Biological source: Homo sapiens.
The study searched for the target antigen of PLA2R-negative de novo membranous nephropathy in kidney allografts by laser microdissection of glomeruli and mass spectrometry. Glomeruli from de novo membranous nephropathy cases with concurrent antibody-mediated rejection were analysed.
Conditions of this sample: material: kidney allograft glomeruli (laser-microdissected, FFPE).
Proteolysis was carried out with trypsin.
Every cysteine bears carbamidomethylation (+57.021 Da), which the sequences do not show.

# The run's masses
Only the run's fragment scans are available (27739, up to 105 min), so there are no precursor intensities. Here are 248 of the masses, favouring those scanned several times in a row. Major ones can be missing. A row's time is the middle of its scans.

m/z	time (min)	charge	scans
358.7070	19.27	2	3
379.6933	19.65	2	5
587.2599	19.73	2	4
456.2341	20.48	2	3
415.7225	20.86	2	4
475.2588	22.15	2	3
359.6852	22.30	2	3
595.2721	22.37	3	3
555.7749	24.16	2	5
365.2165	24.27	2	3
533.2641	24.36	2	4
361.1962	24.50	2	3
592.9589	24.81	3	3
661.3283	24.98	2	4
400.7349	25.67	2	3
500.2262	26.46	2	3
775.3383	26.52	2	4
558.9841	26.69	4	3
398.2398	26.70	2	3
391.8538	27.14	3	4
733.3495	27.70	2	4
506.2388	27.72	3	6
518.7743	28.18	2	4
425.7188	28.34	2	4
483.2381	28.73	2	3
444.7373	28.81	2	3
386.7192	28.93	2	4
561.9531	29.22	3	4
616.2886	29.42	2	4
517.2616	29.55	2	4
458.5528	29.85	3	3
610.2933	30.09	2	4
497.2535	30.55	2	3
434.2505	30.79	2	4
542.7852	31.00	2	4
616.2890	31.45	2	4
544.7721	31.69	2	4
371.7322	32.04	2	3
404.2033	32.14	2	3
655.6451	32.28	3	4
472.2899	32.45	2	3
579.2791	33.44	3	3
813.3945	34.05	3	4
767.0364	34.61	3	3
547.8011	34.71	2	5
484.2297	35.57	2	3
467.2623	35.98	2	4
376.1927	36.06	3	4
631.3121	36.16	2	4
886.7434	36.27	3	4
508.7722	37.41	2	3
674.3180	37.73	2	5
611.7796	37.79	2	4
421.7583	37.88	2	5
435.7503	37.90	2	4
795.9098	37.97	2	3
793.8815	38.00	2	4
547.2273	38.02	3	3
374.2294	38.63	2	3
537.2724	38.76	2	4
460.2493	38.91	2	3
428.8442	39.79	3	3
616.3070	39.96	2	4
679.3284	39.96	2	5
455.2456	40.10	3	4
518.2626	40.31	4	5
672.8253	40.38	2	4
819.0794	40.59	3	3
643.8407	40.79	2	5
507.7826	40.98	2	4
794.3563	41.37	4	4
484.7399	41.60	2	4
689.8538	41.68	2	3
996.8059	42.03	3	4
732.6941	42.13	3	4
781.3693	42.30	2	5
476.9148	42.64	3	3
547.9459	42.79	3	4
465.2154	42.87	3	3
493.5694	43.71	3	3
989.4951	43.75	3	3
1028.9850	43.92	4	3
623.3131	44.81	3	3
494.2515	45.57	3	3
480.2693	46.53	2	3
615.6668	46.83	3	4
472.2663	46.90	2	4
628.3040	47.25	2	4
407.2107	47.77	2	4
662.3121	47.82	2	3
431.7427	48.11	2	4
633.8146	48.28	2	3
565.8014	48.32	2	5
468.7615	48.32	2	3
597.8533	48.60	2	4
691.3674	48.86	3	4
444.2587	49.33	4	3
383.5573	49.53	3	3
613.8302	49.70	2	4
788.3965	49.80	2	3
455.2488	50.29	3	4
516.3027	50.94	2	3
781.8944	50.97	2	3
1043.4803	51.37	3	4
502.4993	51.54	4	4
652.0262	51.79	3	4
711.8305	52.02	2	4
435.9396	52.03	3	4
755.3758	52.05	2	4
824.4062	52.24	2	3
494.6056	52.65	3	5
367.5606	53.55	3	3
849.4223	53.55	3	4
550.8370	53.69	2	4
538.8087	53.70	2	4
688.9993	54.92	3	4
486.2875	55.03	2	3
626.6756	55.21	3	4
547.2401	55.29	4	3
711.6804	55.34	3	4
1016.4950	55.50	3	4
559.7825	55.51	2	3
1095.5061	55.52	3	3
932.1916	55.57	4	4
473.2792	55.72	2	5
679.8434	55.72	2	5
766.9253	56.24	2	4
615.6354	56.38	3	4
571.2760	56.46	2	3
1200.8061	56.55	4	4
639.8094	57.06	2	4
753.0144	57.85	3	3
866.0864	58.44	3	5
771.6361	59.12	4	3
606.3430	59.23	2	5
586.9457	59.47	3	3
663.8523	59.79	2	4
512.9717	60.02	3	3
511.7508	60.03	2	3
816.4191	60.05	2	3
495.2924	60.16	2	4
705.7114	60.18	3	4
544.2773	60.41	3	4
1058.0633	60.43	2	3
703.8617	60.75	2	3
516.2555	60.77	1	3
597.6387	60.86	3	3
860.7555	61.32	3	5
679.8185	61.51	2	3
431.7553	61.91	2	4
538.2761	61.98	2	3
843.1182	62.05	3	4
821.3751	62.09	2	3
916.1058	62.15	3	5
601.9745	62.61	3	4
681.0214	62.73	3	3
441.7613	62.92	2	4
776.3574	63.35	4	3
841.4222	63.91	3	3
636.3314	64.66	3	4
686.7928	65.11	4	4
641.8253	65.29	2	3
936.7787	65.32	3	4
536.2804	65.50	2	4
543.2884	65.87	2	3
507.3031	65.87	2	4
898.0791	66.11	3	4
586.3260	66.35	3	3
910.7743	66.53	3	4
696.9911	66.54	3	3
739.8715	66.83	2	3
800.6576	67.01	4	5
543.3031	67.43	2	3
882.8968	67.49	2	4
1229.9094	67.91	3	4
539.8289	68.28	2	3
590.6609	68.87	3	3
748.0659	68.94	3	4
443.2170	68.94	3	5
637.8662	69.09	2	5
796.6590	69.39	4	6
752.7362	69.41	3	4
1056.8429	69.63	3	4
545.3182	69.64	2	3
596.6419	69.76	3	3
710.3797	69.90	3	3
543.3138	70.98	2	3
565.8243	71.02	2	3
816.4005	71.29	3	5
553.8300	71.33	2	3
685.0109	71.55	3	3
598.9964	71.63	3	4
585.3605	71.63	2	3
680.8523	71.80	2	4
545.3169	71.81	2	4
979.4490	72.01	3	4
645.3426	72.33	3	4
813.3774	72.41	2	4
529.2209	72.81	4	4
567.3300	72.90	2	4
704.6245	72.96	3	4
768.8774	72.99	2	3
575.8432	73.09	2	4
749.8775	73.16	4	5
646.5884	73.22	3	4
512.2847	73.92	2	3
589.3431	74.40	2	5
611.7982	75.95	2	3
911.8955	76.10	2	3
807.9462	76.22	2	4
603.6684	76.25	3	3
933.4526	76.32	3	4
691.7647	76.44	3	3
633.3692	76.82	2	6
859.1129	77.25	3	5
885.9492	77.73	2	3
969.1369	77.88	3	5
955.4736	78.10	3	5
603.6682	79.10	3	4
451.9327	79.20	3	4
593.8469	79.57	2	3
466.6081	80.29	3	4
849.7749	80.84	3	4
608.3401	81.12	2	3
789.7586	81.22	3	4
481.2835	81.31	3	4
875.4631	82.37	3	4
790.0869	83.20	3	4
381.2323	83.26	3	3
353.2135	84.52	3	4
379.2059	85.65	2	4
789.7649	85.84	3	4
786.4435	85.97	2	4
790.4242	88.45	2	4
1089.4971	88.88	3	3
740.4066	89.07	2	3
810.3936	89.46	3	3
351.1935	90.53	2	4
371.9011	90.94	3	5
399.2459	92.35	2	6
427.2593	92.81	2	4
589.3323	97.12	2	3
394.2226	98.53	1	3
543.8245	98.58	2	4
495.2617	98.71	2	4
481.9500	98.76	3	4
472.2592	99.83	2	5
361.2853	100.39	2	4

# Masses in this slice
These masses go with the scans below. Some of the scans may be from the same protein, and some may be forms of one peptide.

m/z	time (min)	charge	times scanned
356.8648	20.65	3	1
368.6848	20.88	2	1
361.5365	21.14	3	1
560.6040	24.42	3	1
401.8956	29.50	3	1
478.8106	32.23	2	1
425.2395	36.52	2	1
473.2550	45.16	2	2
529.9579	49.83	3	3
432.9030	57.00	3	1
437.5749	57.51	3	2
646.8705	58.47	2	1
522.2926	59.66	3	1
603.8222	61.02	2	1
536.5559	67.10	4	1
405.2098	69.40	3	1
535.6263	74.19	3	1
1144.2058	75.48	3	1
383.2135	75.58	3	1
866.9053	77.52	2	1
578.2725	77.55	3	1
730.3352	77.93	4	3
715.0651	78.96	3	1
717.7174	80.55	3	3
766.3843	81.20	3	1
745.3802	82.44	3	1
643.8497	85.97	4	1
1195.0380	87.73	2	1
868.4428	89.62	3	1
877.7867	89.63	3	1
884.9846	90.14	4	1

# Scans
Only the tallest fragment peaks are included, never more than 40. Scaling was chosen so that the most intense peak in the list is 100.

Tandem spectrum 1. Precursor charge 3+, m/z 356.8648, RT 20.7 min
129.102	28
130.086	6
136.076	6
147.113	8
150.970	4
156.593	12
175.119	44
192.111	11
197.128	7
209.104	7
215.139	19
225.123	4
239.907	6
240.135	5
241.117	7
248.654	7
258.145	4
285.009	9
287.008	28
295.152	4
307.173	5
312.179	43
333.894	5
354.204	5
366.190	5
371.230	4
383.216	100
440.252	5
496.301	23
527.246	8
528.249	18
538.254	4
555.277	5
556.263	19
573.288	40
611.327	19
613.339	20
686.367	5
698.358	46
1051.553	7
Top hit: KELSDIAHR
Confidence: 0.99
From: Fructose-bisphosphate aldolase A (ALDOA, P04075)
Annotation:
175.119 y1
312.179 y2
156.593 y2++
383.216 y3
192.111 y3++
496.301 y4
248.654 y4++
611.327 y5
698.358 y6
258.145 b2
371.230 b3
573.288 b5
686.367 b6
295.152 y2-NH3
366.190 y3-NH3
240.135 b2-H2O
241.117 b2-NH3
354.204 b3-NH3
440.252 b4-H2O
555.277 b5-H2O
556.263 b5-NH3
209.104 internal-AH

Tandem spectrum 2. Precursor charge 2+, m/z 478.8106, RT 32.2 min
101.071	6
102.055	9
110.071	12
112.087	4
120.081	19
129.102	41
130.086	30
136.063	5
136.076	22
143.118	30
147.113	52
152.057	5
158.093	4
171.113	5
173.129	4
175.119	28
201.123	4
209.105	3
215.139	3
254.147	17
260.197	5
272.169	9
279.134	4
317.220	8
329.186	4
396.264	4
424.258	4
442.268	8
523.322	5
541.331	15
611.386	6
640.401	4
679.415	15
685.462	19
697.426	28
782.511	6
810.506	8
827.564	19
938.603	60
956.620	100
Top hit: EK[Methyl]GIVVGIK
Confidence: 0.80
Other contenders: E[Methyl]KGIVVGIK - 0.10
From: Fructose-bisphosphate aldolase B (ALDOB, P05062)
Annotation for the leading candidate:
147.113 y1
260.197 y2
317.220 y3
685.462 y7
827.564 y8
329.186 b3
442.268 b4
541.331 b5
640.401 b6
697.426 b7
810.506 b8
129.102 y1-H2O
130.086 y1-NH3
254.147 b2-H2O
424.258 b4-H2O
523.322 b5-H2O
679.415 b7-H2O
102.055 a1
782.511 a8
956.620 parent

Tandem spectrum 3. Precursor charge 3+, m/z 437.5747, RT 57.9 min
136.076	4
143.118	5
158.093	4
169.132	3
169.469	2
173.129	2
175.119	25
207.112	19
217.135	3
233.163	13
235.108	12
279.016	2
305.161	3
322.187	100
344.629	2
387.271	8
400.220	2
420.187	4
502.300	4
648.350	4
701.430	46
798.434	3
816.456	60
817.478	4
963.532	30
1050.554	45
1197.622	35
Top hit: IFSFDGK[Methyl]DVLR
Confidence: 0.85
From: Collagen alpha-1(XVIII) chain (COL18A1, P39060)
Annotation:
175.119 y1
387.271 y3
502.300 y4
701.430 y6
816.456 y7
963.532 y8
1050.554 y9
1197.622 y10
158.093 y1-NH3
400.220 y7-NH3++
233.163 a2
207.112 internal-FS-CO
235.108 internal-FS

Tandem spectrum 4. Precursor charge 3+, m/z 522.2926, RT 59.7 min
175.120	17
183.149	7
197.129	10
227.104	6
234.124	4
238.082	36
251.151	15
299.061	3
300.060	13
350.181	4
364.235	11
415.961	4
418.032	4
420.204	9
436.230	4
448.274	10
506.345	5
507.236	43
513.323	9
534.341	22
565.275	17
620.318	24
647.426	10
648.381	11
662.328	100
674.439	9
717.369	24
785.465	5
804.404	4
Top hit: LHLVALNSPLSGGMR
Confidence: 0.99
From: Collagen alpha-1(XVIII) chain (COL18A1, P39060)
Annotation:
175.120 y1
420.204 y4
507.236 y5
620.318 y6
717.369 y7
804.404 y8
251.151 b2
364.235 b3
534.341 b5
647.426 b6
350.181 y7-H2O++
506.345 a5

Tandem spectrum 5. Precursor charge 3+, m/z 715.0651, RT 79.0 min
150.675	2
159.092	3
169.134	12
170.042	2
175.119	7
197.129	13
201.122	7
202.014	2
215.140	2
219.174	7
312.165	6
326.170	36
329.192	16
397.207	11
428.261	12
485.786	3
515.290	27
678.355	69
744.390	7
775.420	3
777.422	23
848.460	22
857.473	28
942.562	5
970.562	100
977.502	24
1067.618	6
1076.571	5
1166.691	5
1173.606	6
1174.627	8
Top hit: unidentified

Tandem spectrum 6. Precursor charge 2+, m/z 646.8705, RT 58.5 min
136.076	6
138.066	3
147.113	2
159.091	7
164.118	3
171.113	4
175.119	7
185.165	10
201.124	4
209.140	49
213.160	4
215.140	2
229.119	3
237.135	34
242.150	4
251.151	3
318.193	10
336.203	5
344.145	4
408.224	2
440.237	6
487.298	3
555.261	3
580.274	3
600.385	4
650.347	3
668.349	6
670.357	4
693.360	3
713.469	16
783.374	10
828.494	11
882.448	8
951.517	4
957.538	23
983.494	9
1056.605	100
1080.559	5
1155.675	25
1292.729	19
Top hit: HVVEDLIAQIR
Confidence: 0.99
From: Neprilysin (MME, P08473)
Annotation:
175.119 y1
487.298 y4
600.385 y5
713.469 y6
828.494 y7
957.538 y8
1056.605 y9
1155.675 y10
237.135 b2
336.203 b3
580.274 b5
693.360 b6
318.193 b3-H2O
209.140 a2
1292.729 parent
201.124 internal-VE-CO
229.119 internal-VE
242.150 internal-QI
344.145 internal-VED

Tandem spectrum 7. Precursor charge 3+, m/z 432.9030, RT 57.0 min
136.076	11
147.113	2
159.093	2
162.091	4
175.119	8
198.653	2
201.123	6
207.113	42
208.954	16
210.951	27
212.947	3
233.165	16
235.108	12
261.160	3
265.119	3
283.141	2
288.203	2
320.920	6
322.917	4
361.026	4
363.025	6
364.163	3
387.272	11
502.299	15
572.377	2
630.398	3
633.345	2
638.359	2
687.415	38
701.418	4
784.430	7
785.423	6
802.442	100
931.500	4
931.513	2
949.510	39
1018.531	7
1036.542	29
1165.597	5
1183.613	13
Against scan 3, this peptide measures about 14.02 Da lighter. Shared peaks include that scan's y1, y3 and y4. Shifted by that mass: that scan's y6 to 687.415, y7 to 802.442, y8 to 949.510, y9 to 1036.542, y10 to 1183.613.
Top hit: IFSFDGKDVLR
Confidence: 0.99
From: Collagen alpha-1(XVIII) chain (COL18A1, P39060)
Annotation:
175.119 y1
288.203 y2
387.272 y3
502.299 y4
630.398 y5
687.415 y6
802.442 y7
949.510 y8
1036.542 y9
1183.613 y10
261.160 b2
784.430 y7-H2O
785.423 y7-NH3
931.500 y8-H2O
1018.531 y9-H2O
1165.597 y10-H2O
233.165 a2
207.113 internal-FS-CO
235.108 internal-FS

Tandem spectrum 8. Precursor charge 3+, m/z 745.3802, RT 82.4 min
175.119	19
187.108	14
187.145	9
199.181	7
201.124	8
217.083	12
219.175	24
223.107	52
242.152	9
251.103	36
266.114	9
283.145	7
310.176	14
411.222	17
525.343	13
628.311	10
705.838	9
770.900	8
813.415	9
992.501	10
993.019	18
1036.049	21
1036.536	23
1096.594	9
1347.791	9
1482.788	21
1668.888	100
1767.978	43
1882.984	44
Top hit: no reliable match

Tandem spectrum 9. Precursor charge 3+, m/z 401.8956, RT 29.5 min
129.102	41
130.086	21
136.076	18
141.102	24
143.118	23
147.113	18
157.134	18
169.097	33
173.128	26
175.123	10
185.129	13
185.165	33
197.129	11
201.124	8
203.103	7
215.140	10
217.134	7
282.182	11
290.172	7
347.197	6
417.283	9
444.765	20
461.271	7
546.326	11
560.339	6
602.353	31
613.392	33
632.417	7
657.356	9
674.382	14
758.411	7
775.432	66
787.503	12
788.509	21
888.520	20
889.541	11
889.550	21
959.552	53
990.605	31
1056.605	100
Top hit: FPALTQEQK[Methyl]K
Confidence: 0.85
From: Fructose-bisphosphate aldolase B (ALDOB, P05062)
Annotation:
147.113 y1
417.283 y3
546.326 y4
674.382 y5
775.432 y6
888.520 y7
444.765 y7++
959.552 y8
1056.605 y9
129.102 y1-H2O
130.086 y1-NH3
657.356 y5-NH3
758.411 y6-NH3
217.134 a2
141.102 internal-PA-CO
157.134 internal-AL-CO
169.097 internal-PA
185.129 internal-AL
197.129 internal-LT-H2O
215.140 internal-LT
282.182 internal-PAL

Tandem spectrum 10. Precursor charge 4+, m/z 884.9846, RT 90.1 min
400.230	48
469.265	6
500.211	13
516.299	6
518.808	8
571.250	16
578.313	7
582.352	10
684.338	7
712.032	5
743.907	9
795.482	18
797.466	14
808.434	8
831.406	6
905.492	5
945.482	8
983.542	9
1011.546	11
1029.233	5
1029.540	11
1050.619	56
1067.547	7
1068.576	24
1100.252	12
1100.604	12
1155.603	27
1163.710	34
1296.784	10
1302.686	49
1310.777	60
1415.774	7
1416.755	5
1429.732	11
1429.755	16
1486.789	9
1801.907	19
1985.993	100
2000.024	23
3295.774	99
Top hit: not identified

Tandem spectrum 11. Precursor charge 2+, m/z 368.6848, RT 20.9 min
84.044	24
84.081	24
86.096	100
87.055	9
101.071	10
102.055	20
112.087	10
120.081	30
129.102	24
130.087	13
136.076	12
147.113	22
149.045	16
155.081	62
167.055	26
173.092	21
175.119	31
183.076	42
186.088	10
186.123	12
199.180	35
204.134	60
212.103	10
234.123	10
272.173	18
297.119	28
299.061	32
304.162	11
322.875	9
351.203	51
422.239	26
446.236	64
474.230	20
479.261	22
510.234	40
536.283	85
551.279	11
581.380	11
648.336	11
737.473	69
Top hit: EAGGAFGK
Confidence: 0.99
From: ATPase inhibitor, mitochondrial (ATP5IF1, Q9UII2)
Annotation:
147.113 y1
204.134 y2
351.203 y3
422.239 y4
479.261 y5
536.283 y6
304.162 y7++
129.102 y1-H2O
130.087 y1-NH3
186.123 y2-H2O
183.076 b2-H2O
297.119 b4-H2O
102.055 a1
173.092 a2
186.088 internal-AGG
84.044 E-H2O immonium
84.081 K-NH3 immonium
120.081 F immonium

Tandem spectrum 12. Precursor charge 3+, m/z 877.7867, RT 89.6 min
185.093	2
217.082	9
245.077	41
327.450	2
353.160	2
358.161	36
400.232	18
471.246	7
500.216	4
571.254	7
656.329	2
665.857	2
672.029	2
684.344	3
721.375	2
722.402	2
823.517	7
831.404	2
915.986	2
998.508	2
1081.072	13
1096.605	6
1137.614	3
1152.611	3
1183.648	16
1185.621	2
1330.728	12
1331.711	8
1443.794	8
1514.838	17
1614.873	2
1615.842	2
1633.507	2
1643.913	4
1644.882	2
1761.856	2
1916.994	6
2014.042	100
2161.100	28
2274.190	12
Top hit: DELLFPSWEALFSGSEGPLK[Dimethyl]PGAR
Confidence: 0.85
From: Collagen alpha-1(XVIII) chain (COL18A1, P39060)
Annotation:
400.232 y4
823.517 y8
1096.605 y11
1183.648 y12
1330.728 y13
665.857 y13++
1443.794 y14
722.402 y14++
1514.838 y15
1916.994 y18
2014.042 y19
2161.100 y20
1081.072 y20++
2274.190 y21
1137.614 y21++
245.077 b2
358.161 b3
471.246 b4
998.508 y19-H2O++
1185.621 y22-NH3++
217.082 a2
185.093 internal-PS
500.216 internal-PSWE
571.254 internal-PSWEA

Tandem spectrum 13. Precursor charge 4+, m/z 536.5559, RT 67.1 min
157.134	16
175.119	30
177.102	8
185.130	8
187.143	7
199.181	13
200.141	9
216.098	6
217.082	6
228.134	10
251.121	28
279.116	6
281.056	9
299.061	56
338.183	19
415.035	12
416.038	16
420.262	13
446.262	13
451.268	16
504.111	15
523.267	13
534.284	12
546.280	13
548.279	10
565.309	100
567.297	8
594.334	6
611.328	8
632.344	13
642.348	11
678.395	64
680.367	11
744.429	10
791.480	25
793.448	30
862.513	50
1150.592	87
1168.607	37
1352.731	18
Top hit: LHNK[Methyl]PTFSQTIALLNIYR
Confidence: 0.75
From: Splicing factor U2AF 35 kDa subunit (U2AF1, Q01081), if the peptide is right
Annotation:
175.119 y1
338.183 y2
451.268 y3
565.309 y4
678.395 y5
791.480 y6
862.513 y7
534.284 b9++
1168.607 b10
1352.731 b12
548.279 y4-NH3
594.334 y10-NH3++
1150.592 b10-H2O
632.344 b11-H2O++
157.134 internal-IA-CO
185.130 internal-IA
200.141 internal-LN-CO
216.098 internal-SQ
228.134 internal-LN

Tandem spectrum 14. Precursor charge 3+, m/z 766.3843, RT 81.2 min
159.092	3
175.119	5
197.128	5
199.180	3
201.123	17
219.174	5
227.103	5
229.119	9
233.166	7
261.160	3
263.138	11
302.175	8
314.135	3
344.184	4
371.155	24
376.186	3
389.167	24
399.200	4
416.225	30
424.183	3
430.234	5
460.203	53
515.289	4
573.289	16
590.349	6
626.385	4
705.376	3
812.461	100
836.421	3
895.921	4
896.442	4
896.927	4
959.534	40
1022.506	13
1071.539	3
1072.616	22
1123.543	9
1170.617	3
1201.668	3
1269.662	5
Top hit: EVFIQTLDDLTWMDAETK[Methyl]K
Confidence: 0.30
Other contenders: EVFIQTLDDLTWMDAE[Methyl]TKK - 0.05
From: Neprilysin (MME, P08473), if the peptide is right
Annotation for the leading candidate:
590.349 y5
705.376 y6
836.421 y7
1022.506 y8
1123.543 y9
229.119 b2
376.186 b3
344.184 y6-H2O++
895.921 y15-H2O++
201.123 a2
159.092 W immonium

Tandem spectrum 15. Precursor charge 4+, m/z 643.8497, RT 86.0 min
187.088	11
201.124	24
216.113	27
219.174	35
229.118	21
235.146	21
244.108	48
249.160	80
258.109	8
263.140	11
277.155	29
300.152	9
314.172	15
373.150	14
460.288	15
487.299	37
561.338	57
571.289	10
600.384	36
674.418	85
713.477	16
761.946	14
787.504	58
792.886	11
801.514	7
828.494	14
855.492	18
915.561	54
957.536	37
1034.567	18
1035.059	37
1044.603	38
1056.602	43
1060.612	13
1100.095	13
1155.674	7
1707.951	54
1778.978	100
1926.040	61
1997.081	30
Relative to scan 6, this peptide measures about 1279.64 Da heavier. The peaks in common include scan 6's y4, y5, y7, y8, y9 and y10.
Top hit: LYVEAAFAGESK[Methyl]HVVEDLIAQIR
Confidence: 0.70
Other contenders: LYVEAAFAGE[Methyl]SKHVVEDLIAQIR - 0.15
From: Neprilysin (MME, P08473)
Annotation for the leading candidate:
487.299 y4
600.384 y5
828.494 y7
957.536 y8
1056.602 y9
1155.674 y10
1707.951 y15
1778.978 y16
1926.040 y17
1997.081 y18
1034.567 y19++
277.155 b2
249.160 a2
201.124 internal-VE-CO
229.118 internal-VE
235.146 internal-YV-CO
258.109 internal-AGE
263.140 internal-YV

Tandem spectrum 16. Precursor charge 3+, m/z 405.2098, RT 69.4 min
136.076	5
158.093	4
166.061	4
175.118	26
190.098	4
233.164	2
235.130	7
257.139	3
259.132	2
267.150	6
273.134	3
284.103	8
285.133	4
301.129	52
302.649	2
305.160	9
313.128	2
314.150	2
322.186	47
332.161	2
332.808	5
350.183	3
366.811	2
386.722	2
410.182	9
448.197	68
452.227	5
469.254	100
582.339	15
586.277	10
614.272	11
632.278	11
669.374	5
Top hit: YHFPSLFFR
Confidence: 0.99
From: Collagen alpha-1(XVIII) chain (COL18A1, P39060)
Annotation:
175.118 y1
322.186 y2
469.254 y3
235.130 y3++
582.339 y4
669.374 y5
301.129 b2
448.197 b3
632.278 b5
158.093 y1-NH3
305.160 y2-NH3
452.227 y3-NH3
614.272 b5-H2O
257.139 internal-HF-CO
285.133 internal-HF
314.150 internal-FPS-H2O
332.161 internal-FPS
136.076 Y immonium

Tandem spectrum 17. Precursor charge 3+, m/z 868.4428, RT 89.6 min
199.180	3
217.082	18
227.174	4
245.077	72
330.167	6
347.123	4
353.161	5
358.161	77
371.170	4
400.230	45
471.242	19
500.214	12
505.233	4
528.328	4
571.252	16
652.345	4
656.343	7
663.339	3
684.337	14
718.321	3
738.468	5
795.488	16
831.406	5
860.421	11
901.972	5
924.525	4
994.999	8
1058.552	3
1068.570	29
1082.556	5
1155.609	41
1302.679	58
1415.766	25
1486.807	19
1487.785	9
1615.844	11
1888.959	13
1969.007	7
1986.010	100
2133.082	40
Relative to scan 12, this peptide measures about 28.03 Da lighter. Shared peaks include scan 12's b2, b3, b4 and y4. Moved by the same mass: that scan's y8 to 795.488, y11 to 1068.570, y12 to 1155.609, y13 to 1302.679, y14 to 1415.766.
Top hit: DELLFPSWEALFSGSEGPLKPGAR
Confidence: 0.99
From: Collagen alpha-1(XVIII) chain (COL18A1, P39060)
Annotation:
400.230 y4
528.328 y5
738.468 y7
795.488 y8
924.525 y9
1068.570 y11
1155.609 y12
1302.679 y13
1415.766 y14
1486.807 y15
1615.844 y16
1888.959 y18
1986.010 y19
2133.082 y20
245.077 b2
358.161 b3
471.242 b4
1969.007 y19-NH3
217.082 a2
330.167 a3
199.180 internal-LL-CO
227.174 internal-LL
353.161 internal-PSW-H2O
371.170 internal-PSW
500.214 internal-PSWE
571.252 internal-PSWEA
684.337 internal-PSWEAL

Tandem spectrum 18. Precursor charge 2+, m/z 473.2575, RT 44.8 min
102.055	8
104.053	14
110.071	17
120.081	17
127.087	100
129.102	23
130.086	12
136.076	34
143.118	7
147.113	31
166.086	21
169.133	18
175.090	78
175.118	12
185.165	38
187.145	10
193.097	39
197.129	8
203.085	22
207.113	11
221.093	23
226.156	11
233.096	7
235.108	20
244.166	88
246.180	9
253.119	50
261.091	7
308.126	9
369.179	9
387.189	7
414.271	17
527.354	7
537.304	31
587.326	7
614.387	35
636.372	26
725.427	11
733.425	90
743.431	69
Top hit: AMESIGLPK
Confidence: 0.99
From: Ras GTPase-activating-like protein IQGAP2 (IQGAP2, Q13576)
Annotation:
147.113 y1
244.166 y2
414.271 y4
527.354 y5
614.387 y6
743.431 y7
203.085 b2
129.102 y1-H2O
130.086 y1-NH3
226.156 y2-H2O
175.090 a2
387.189 internal-ESIG
102.055 E immonium
104.053 M immonium

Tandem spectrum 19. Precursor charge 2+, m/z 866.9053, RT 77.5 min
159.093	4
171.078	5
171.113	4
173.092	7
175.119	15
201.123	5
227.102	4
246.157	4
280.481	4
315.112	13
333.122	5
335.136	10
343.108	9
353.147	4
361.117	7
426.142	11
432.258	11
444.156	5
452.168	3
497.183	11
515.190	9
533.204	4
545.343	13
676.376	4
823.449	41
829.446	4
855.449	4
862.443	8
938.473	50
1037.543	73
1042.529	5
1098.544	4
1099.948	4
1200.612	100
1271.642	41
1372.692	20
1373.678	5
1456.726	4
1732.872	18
Top hit: EACTAYVDFMISVAR
Confidence: 0.99
From: Neprilysin (MME, P08473)
Annotation:
175.119 y1
246.157 y2
432.258 y4
545.343 y5
676.376 y6
823.449 y7
938.473 y8
1037.543 y9
1200.612 y10
1271.642 y11
1372.692 y12
361.117 b3
533.204 b5
343.108 b3-H2O
444.156 b4-H2O
515.190 b5-H2O
173.092 a2
333.122 a3
171.113 internal-VA
201.123 internal-IS

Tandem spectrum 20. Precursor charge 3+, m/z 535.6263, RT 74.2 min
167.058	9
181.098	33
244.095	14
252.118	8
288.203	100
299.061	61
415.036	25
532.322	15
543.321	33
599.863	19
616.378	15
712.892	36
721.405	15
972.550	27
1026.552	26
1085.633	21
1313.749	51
Top hit: YQDILNEIAK[Methyl]DIR
Confidence: 0.75
Other contenders: YQDILNEIAKD[Methyl]IR - 0.10
From: Ras GTPase-activating-like protein IQGAP2 (IQGAP2, Q13576)
Annotation for the leading candidate:
288.203 y2
616.378 y5
972.550 y8
1085.633 y9
543.321 y9++
599.863 y10++
1313.749 y11
721.405 y12++
712.892 y12-NH3++
244.095 internal-QD

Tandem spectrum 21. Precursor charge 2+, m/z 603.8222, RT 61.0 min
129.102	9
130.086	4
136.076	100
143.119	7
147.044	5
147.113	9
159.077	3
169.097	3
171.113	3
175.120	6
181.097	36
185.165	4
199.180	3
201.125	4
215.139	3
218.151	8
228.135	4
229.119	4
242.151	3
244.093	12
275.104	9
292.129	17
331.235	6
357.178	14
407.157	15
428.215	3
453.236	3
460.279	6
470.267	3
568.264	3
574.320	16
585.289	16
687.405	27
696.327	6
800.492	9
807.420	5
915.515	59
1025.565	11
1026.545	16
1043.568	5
Top hit: YQDILNEIAK
Confidence: 0.99
From: Ras GTPase-activating-like protein IQGAP2 (IQGAP2, Q13576)
Annotation:
147.113 y1
218.151 y2
331.235 y3
460.279 y4
574.320 y5
687.405 y6
800.492 y7
915.515 y8
1043.568 y9
292.129 b2
407.157 b3
129.102 y1-H2O
130.086 y1-NH3
201.125 y2-NH3
1025.565 y9-H2O
1026.545 y9-NH3
275.104 b2-NH3
228.135 internal-LN
229.119 internal-DI
244.093 internal-QD
357.178 internal-QDI
428.215 internal-NEIA
136.076 Y immonium

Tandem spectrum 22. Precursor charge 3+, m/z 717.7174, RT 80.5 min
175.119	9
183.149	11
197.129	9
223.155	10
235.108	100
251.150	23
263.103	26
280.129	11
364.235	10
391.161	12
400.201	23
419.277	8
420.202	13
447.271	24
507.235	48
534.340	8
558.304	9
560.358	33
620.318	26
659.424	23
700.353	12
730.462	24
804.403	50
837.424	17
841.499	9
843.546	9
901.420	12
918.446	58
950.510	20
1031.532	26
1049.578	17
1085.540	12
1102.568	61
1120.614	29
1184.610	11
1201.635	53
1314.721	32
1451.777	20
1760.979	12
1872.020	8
Compared with scan 4, the neutral mass is about 586.27 Da heavier. Shared peaks include that scan's y1, y4, y5, y6 and y8. Moved by the same mass: scan 4's b2 to 837.424 (b7 here), b3 to 950.510 (b8 here), b5 to 1120.614 (b10 here).
Top hit: DFQPVLHLVALNSPLSGGMR
Confidence: 0.99
From: Collagen alpha-1(XVIII) chain (COL18A1, P39060)
Annotation:
175.119 y1
420.202 y4
507.235 y5
620.318 y6
804.403 y8
918.446 y9
1031.532 y10
1102.568 y11
1201.635 y12
1314.721 y13
1451.777 y14
1760.979 y17
263.103 b2
391.161 b3
837.424 b7
950.510 b8
1049.578 b9
1120.614 b10
901.420 y9-NH3
1085.540 y11-NH3
1184.610 y12-NH3
1872.020 y18-NH3
235.108 a2
197.129 internal-PV
223.155 internal-LH-CO
251.150 internal-LH
364.235 internal-LHL
447.271 internal-PVLH
560.358 internal-PVLHL
659.424 internal-PVLHLV

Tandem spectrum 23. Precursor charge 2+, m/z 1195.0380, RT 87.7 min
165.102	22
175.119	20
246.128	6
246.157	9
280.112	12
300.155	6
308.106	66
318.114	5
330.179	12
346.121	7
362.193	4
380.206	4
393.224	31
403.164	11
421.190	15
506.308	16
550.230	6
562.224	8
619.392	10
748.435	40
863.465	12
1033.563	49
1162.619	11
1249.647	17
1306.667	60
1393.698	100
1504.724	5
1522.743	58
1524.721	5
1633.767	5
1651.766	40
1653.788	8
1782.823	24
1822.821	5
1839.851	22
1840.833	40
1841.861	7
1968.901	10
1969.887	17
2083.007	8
Top hit: FCLEGMEESGSEGLDELIFAR
Confidence: 0.99
From: Cytosolic non-specific dipeptidase (CNDP2, Q96KP4)
Annotation:
175.119 y1
246.157 y2
393.224 y3
506.308 y4
619.392 y5
748.435 y6
863.465 y7
1033.563 y9
1162.619 y10
1249.647 y11
1306.667 y12
1393.698 y13
1522.743 y14
1651.766 y15
1782.823 y16
1839.851 y17
1968.901 y18
308.106 b2
421.190 b3
550.230 b4
1504.724 y14-H2O
1633.767 y15-H2O
1822.821 y17-NH3
280.112 a2
300.155 internal-LEG
318.114 internal-EGM
403.164 internal-CLE
1969.887 y18 isotope

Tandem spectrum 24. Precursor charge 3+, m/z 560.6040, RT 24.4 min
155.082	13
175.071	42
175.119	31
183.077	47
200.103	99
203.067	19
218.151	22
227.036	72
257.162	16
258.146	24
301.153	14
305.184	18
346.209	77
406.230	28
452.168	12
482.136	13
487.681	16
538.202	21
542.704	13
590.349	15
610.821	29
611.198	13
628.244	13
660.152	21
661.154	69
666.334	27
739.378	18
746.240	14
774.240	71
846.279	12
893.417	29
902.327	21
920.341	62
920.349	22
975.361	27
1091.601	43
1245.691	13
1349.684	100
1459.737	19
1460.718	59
Top hit: DSQEEEK[Methyl]TEALTSAK
Confidence: 0.55
Other contenders: DSQEEE[Methyl]KTEALTSAK - 0.15; DSQEEEKTE[Methyl]ALTSAK - 0.15; DSQEE[Methyl]EKTEALTSAK - 0.05
From: Gelsolin (GSN, P06396)
Annotation for the leading candidate:
218.151 y2
305.184 y3
406.230 y4
590.349 y6
1091.601 y10
610.821 y11++
1349.684 y12
739.378 y13++
203.067 b2
666.334 y12-H2O++
1459.737 y13-H2O
1460.718 y13-NH3
175.071 a2

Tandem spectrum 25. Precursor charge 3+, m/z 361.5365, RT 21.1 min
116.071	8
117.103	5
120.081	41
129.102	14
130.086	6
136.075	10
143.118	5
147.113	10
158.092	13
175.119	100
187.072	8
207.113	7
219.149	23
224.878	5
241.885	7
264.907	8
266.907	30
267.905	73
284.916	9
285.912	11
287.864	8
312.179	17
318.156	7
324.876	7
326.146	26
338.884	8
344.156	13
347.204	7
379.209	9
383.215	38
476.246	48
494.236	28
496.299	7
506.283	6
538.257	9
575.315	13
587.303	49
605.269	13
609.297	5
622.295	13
Top hit: K[Methyl]ELSDIAHR
Confidence: 0.40
Other contenders: KE[Methyl]LSDIAHR - 0.25; KELSD[Methyl]IAHR - 0.25
From: Fructose-bisphosphate aldolase A (ALDOA, P04075)
Annotation for the leading candidate:
175.119 y1
312.179 y2
383.215 y3
496.299 y4
587.303 b5
158.092 y1-NH3

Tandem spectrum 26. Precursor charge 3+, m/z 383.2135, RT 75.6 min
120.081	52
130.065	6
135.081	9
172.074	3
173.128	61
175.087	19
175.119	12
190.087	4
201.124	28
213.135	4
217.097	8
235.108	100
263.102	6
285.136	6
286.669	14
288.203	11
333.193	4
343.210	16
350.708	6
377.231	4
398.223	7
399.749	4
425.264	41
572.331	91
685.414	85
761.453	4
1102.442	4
Top hit: DFSLLFHIR
Confidence: 0.99
From: Collagen alpha-1(XVIII) chain (COL18A1, P39060)
Annotation:
175.119 y1
288.203 y2
425.264 y3
213.135 y3++
572.331 y4
286.669 y4++
685.414 y5
343.210 y5++
399.749 y6++
263.102 b2
235.108 a2
173.128 internal-SL-CO
201.124 internal-SL
285.136 internal-FH
120.081 F immonium

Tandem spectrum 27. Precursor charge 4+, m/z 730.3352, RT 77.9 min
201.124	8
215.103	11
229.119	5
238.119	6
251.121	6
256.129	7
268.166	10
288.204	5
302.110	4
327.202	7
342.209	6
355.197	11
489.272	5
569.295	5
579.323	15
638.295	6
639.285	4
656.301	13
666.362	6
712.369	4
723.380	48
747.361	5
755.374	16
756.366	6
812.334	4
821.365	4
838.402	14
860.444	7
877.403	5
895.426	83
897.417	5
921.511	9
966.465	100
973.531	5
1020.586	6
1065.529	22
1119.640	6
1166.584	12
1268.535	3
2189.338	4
Top hit: none found

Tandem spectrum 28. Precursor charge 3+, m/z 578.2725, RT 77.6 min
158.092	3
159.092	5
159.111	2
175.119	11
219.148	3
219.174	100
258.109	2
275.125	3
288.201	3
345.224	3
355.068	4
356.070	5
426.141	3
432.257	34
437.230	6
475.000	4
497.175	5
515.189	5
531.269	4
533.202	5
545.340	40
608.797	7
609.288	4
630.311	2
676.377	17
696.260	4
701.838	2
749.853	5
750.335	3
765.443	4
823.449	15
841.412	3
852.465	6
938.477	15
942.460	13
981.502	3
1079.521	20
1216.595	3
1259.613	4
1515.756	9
The same neutral mass as scan 19, at another charge and at about the same time. The peaks in common include scan 19's b5, y1, y4, y5, y6, y7 and y8.
Top hit: EACTAYVDFMISVAR
Confidence: 0.99
From: Neprilysin (MME, P08473)
Annotation:
175.119 y1
345.224 y3
432.257 y4
545.340 y5
676.377 y6
823.449 y7
938.477 y8
533.202 b5
696.260 b6
158.092 y1-NH3
515.189 b5-H2O

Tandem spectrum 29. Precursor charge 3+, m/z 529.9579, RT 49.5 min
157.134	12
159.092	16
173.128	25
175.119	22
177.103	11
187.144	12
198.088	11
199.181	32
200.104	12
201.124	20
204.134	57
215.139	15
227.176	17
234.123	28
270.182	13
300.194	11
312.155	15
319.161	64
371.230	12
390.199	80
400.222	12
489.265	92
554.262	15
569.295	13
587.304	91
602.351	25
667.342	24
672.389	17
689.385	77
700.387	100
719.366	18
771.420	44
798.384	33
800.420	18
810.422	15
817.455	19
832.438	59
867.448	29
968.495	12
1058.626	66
Top hit: KELSEIAQSIVAN[Deamidated]GK
Confidence: 0.99
From: Fructose-bisphosphate aldolase B (ALDOB, P05062)
Annotation:
204.134 y2
319.161 y3
390.199 y4
489.265 y5
602.351 y6
689.385 y7
371.230 b3
587.304 b5
700.387 b6
771.420 b7
800.420 y8-NH3
400.222 y8-H2O++
569.295 b5-H2O
672.389 a6
173.128 internal-LS-CO
200.104 internal-AQ
201.124 internal-LS
300.194 internal-SIV

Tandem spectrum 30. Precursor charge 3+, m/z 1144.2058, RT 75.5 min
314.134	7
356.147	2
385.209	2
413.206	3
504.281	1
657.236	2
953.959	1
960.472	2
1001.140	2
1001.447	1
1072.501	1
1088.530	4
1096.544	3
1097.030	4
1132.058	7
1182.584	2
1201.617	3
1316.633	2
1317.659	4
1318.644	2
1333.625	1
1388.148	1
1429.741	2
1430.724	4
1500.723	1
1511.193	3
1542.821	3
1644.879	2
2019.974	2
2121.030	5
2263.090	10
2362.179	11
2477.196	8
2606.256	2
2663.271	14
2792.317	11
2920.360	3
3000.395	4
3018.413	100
Top hit: TDPVPEEGEDVAATISATETLSEEEQEELRR
Confidence: 0.90
From: Tumor protein D52 (TPD52, P55327)
Annotation:
1088.530 y8
953.959 y16++
2019.974 y17
2121.030 y18
1096.544 y19++
2263.090 y20
1132.058 y20++
2362.179 y21
2477.196 y22
2606.256 y23
2663.271 y24
2792.317 y25
3018.413 y27
314.134 b3
413.206 b4
1500.723 y12-H2O
1388.148 y25-NH3++
3000.395 y27-H2O
385.209 a4
356.147 internal-PEE
657.236 internal-PEEGED

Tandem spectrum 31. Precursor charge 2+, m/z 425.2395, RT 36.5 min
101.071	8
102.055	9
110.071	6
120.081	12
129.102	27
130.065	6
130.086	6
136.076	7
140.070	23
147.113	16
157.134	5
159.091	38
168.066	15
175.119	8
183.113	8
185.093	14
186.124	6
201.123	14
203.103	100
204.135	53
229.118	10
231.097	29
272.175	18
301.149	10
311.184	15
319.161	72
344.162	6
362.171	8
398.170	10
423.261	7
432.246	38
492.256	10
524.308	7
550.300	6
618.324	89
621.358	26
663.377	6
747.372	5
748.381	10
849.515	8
Top hit: LDPTYLK
Confidence: 0.90
From: Aromatic-L-amino-acid decarboxylase (DDC, P20711)
Annotation:
147.113 y1
423.261 y3
524.308 y4
621.358 y5
311.184 y5++
229.118 b2
129.102 y1-H2O
130.086 y1-NH3
201.123 a2
136.076 Y immonium
Apparently also in the isolation window: TEWLDGK, 2+, precursor 424.71. Ions: y2 204.135, b2 231.097, y3 319.161, y4 432.246, y5 618.324, y6 747.372

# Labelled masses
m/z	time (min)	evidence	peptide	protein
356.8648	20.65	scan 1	KELSDIAHR	ALDOA
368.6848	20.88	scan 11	EAGGAFGK	ATP5IF1
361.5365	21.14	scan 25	K[Methyl]ELSDIAHR (site uncertain)	ALDOA
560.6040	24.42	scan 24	DSQEEEK[Methyl]TEALTSAK (site uncertain)	GSN
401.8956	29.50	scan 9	FPALTQEQK[Methyl]K	ALDOB
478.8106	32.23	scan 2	EK[Methyl]GIVVGIK (site uncertain)	ALDOB
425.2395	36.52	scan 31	LDPTYLK	DDC
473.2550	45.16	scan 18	AMESIGLPK	IQGAP2
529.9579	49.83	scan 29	KELSEIAQSIVAN[Deamidated]GK	ALDOB
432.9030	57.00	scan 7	IFSFDGKDVLR	COL18A1
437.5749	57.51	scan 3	IFSFDGK[Methyl]DVLR	COL18A1
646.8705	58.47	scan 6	HVVEDLIAQIR	MME
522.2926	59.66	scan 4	LHLVALNSPLSGGMR	COL18A1
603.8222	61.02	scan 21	YQDILNEIAK	IQGAP2
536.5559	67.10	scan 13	LHNK[Methyl]PTFSQTIALLNIYR (uncertain)	U2AF1, if the peptide is right
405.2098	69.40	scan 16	YHFPSLFFR	COL18A1
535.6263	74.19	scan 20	YQDILNEIAK[Methyl]DIR (site uncertain)	IQGAP2
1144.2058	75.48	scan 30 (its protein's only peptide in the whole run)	TDPVPEEGEDVAATISATETLSEEEQEELRR	TPD52 (rests on one peptide)
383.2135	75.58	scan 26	DFSLLFHIR	COL18A1
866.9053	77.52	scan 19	EACTAYVDFMISVAR	MME
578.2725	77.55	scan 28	EACTAYVDFMISVAR	MME
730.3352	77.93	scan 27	unknown	-
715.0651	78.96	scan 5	unknown	-
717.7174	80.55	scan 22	DFQPVLHLVALNSPLSGGMR	COL18A1
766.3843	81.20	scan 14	EVFIQTLDDLTWMDAETK[Methyl]K (only a guess)	MME, if the peptide is right
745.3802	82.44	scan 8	unknown	-
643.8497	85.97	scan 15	LYVEAAFAGESK[Methyl]HVVEDLIAQIR (site uncertain)	MME
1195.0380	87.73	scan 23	FCLEGMEESGSEGLDELIFAR	CNDP2
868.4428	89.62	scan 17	DELLFPSWEALFSGSEGPLKPGAR	COL18A1
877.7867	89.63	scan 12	DELLFPSWEALFSGSEGPLK[Dimethyl]PGAR	COL18A1
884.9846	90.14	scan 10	unknown	-

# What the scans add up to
- Scans 2, 9 and 29: 3 peptides of Fructose-bisphosphate aldolase B (ALDOB, P05062). These scans cover residues 5-28 and 100-108 of its 364 residues.
- Scans 3, 4, 7, 12, 16, 17, 22 and 26: 6 peptides of Collagen alpha-1(XVIII) chain (COL18A1, P39060). These scans cover residues 497-514, 1576-1595 and 1647-1681 of its 1754 residues.
- Scans 6, 15, 19 and 28: 3 peptides of Neprilysin (MME, P08473). These scans cover residues 240-254 and 426-448 of its 750 residues. Scan 14 may belong here too.
- Scans 18, 20 and 21: 3 peptides of Ras GTPase-activating-like protein IQGAP2 (IQGAP2, Q13576). These scans cover residues 119-127 and 1393-1405 of its 1575 residues.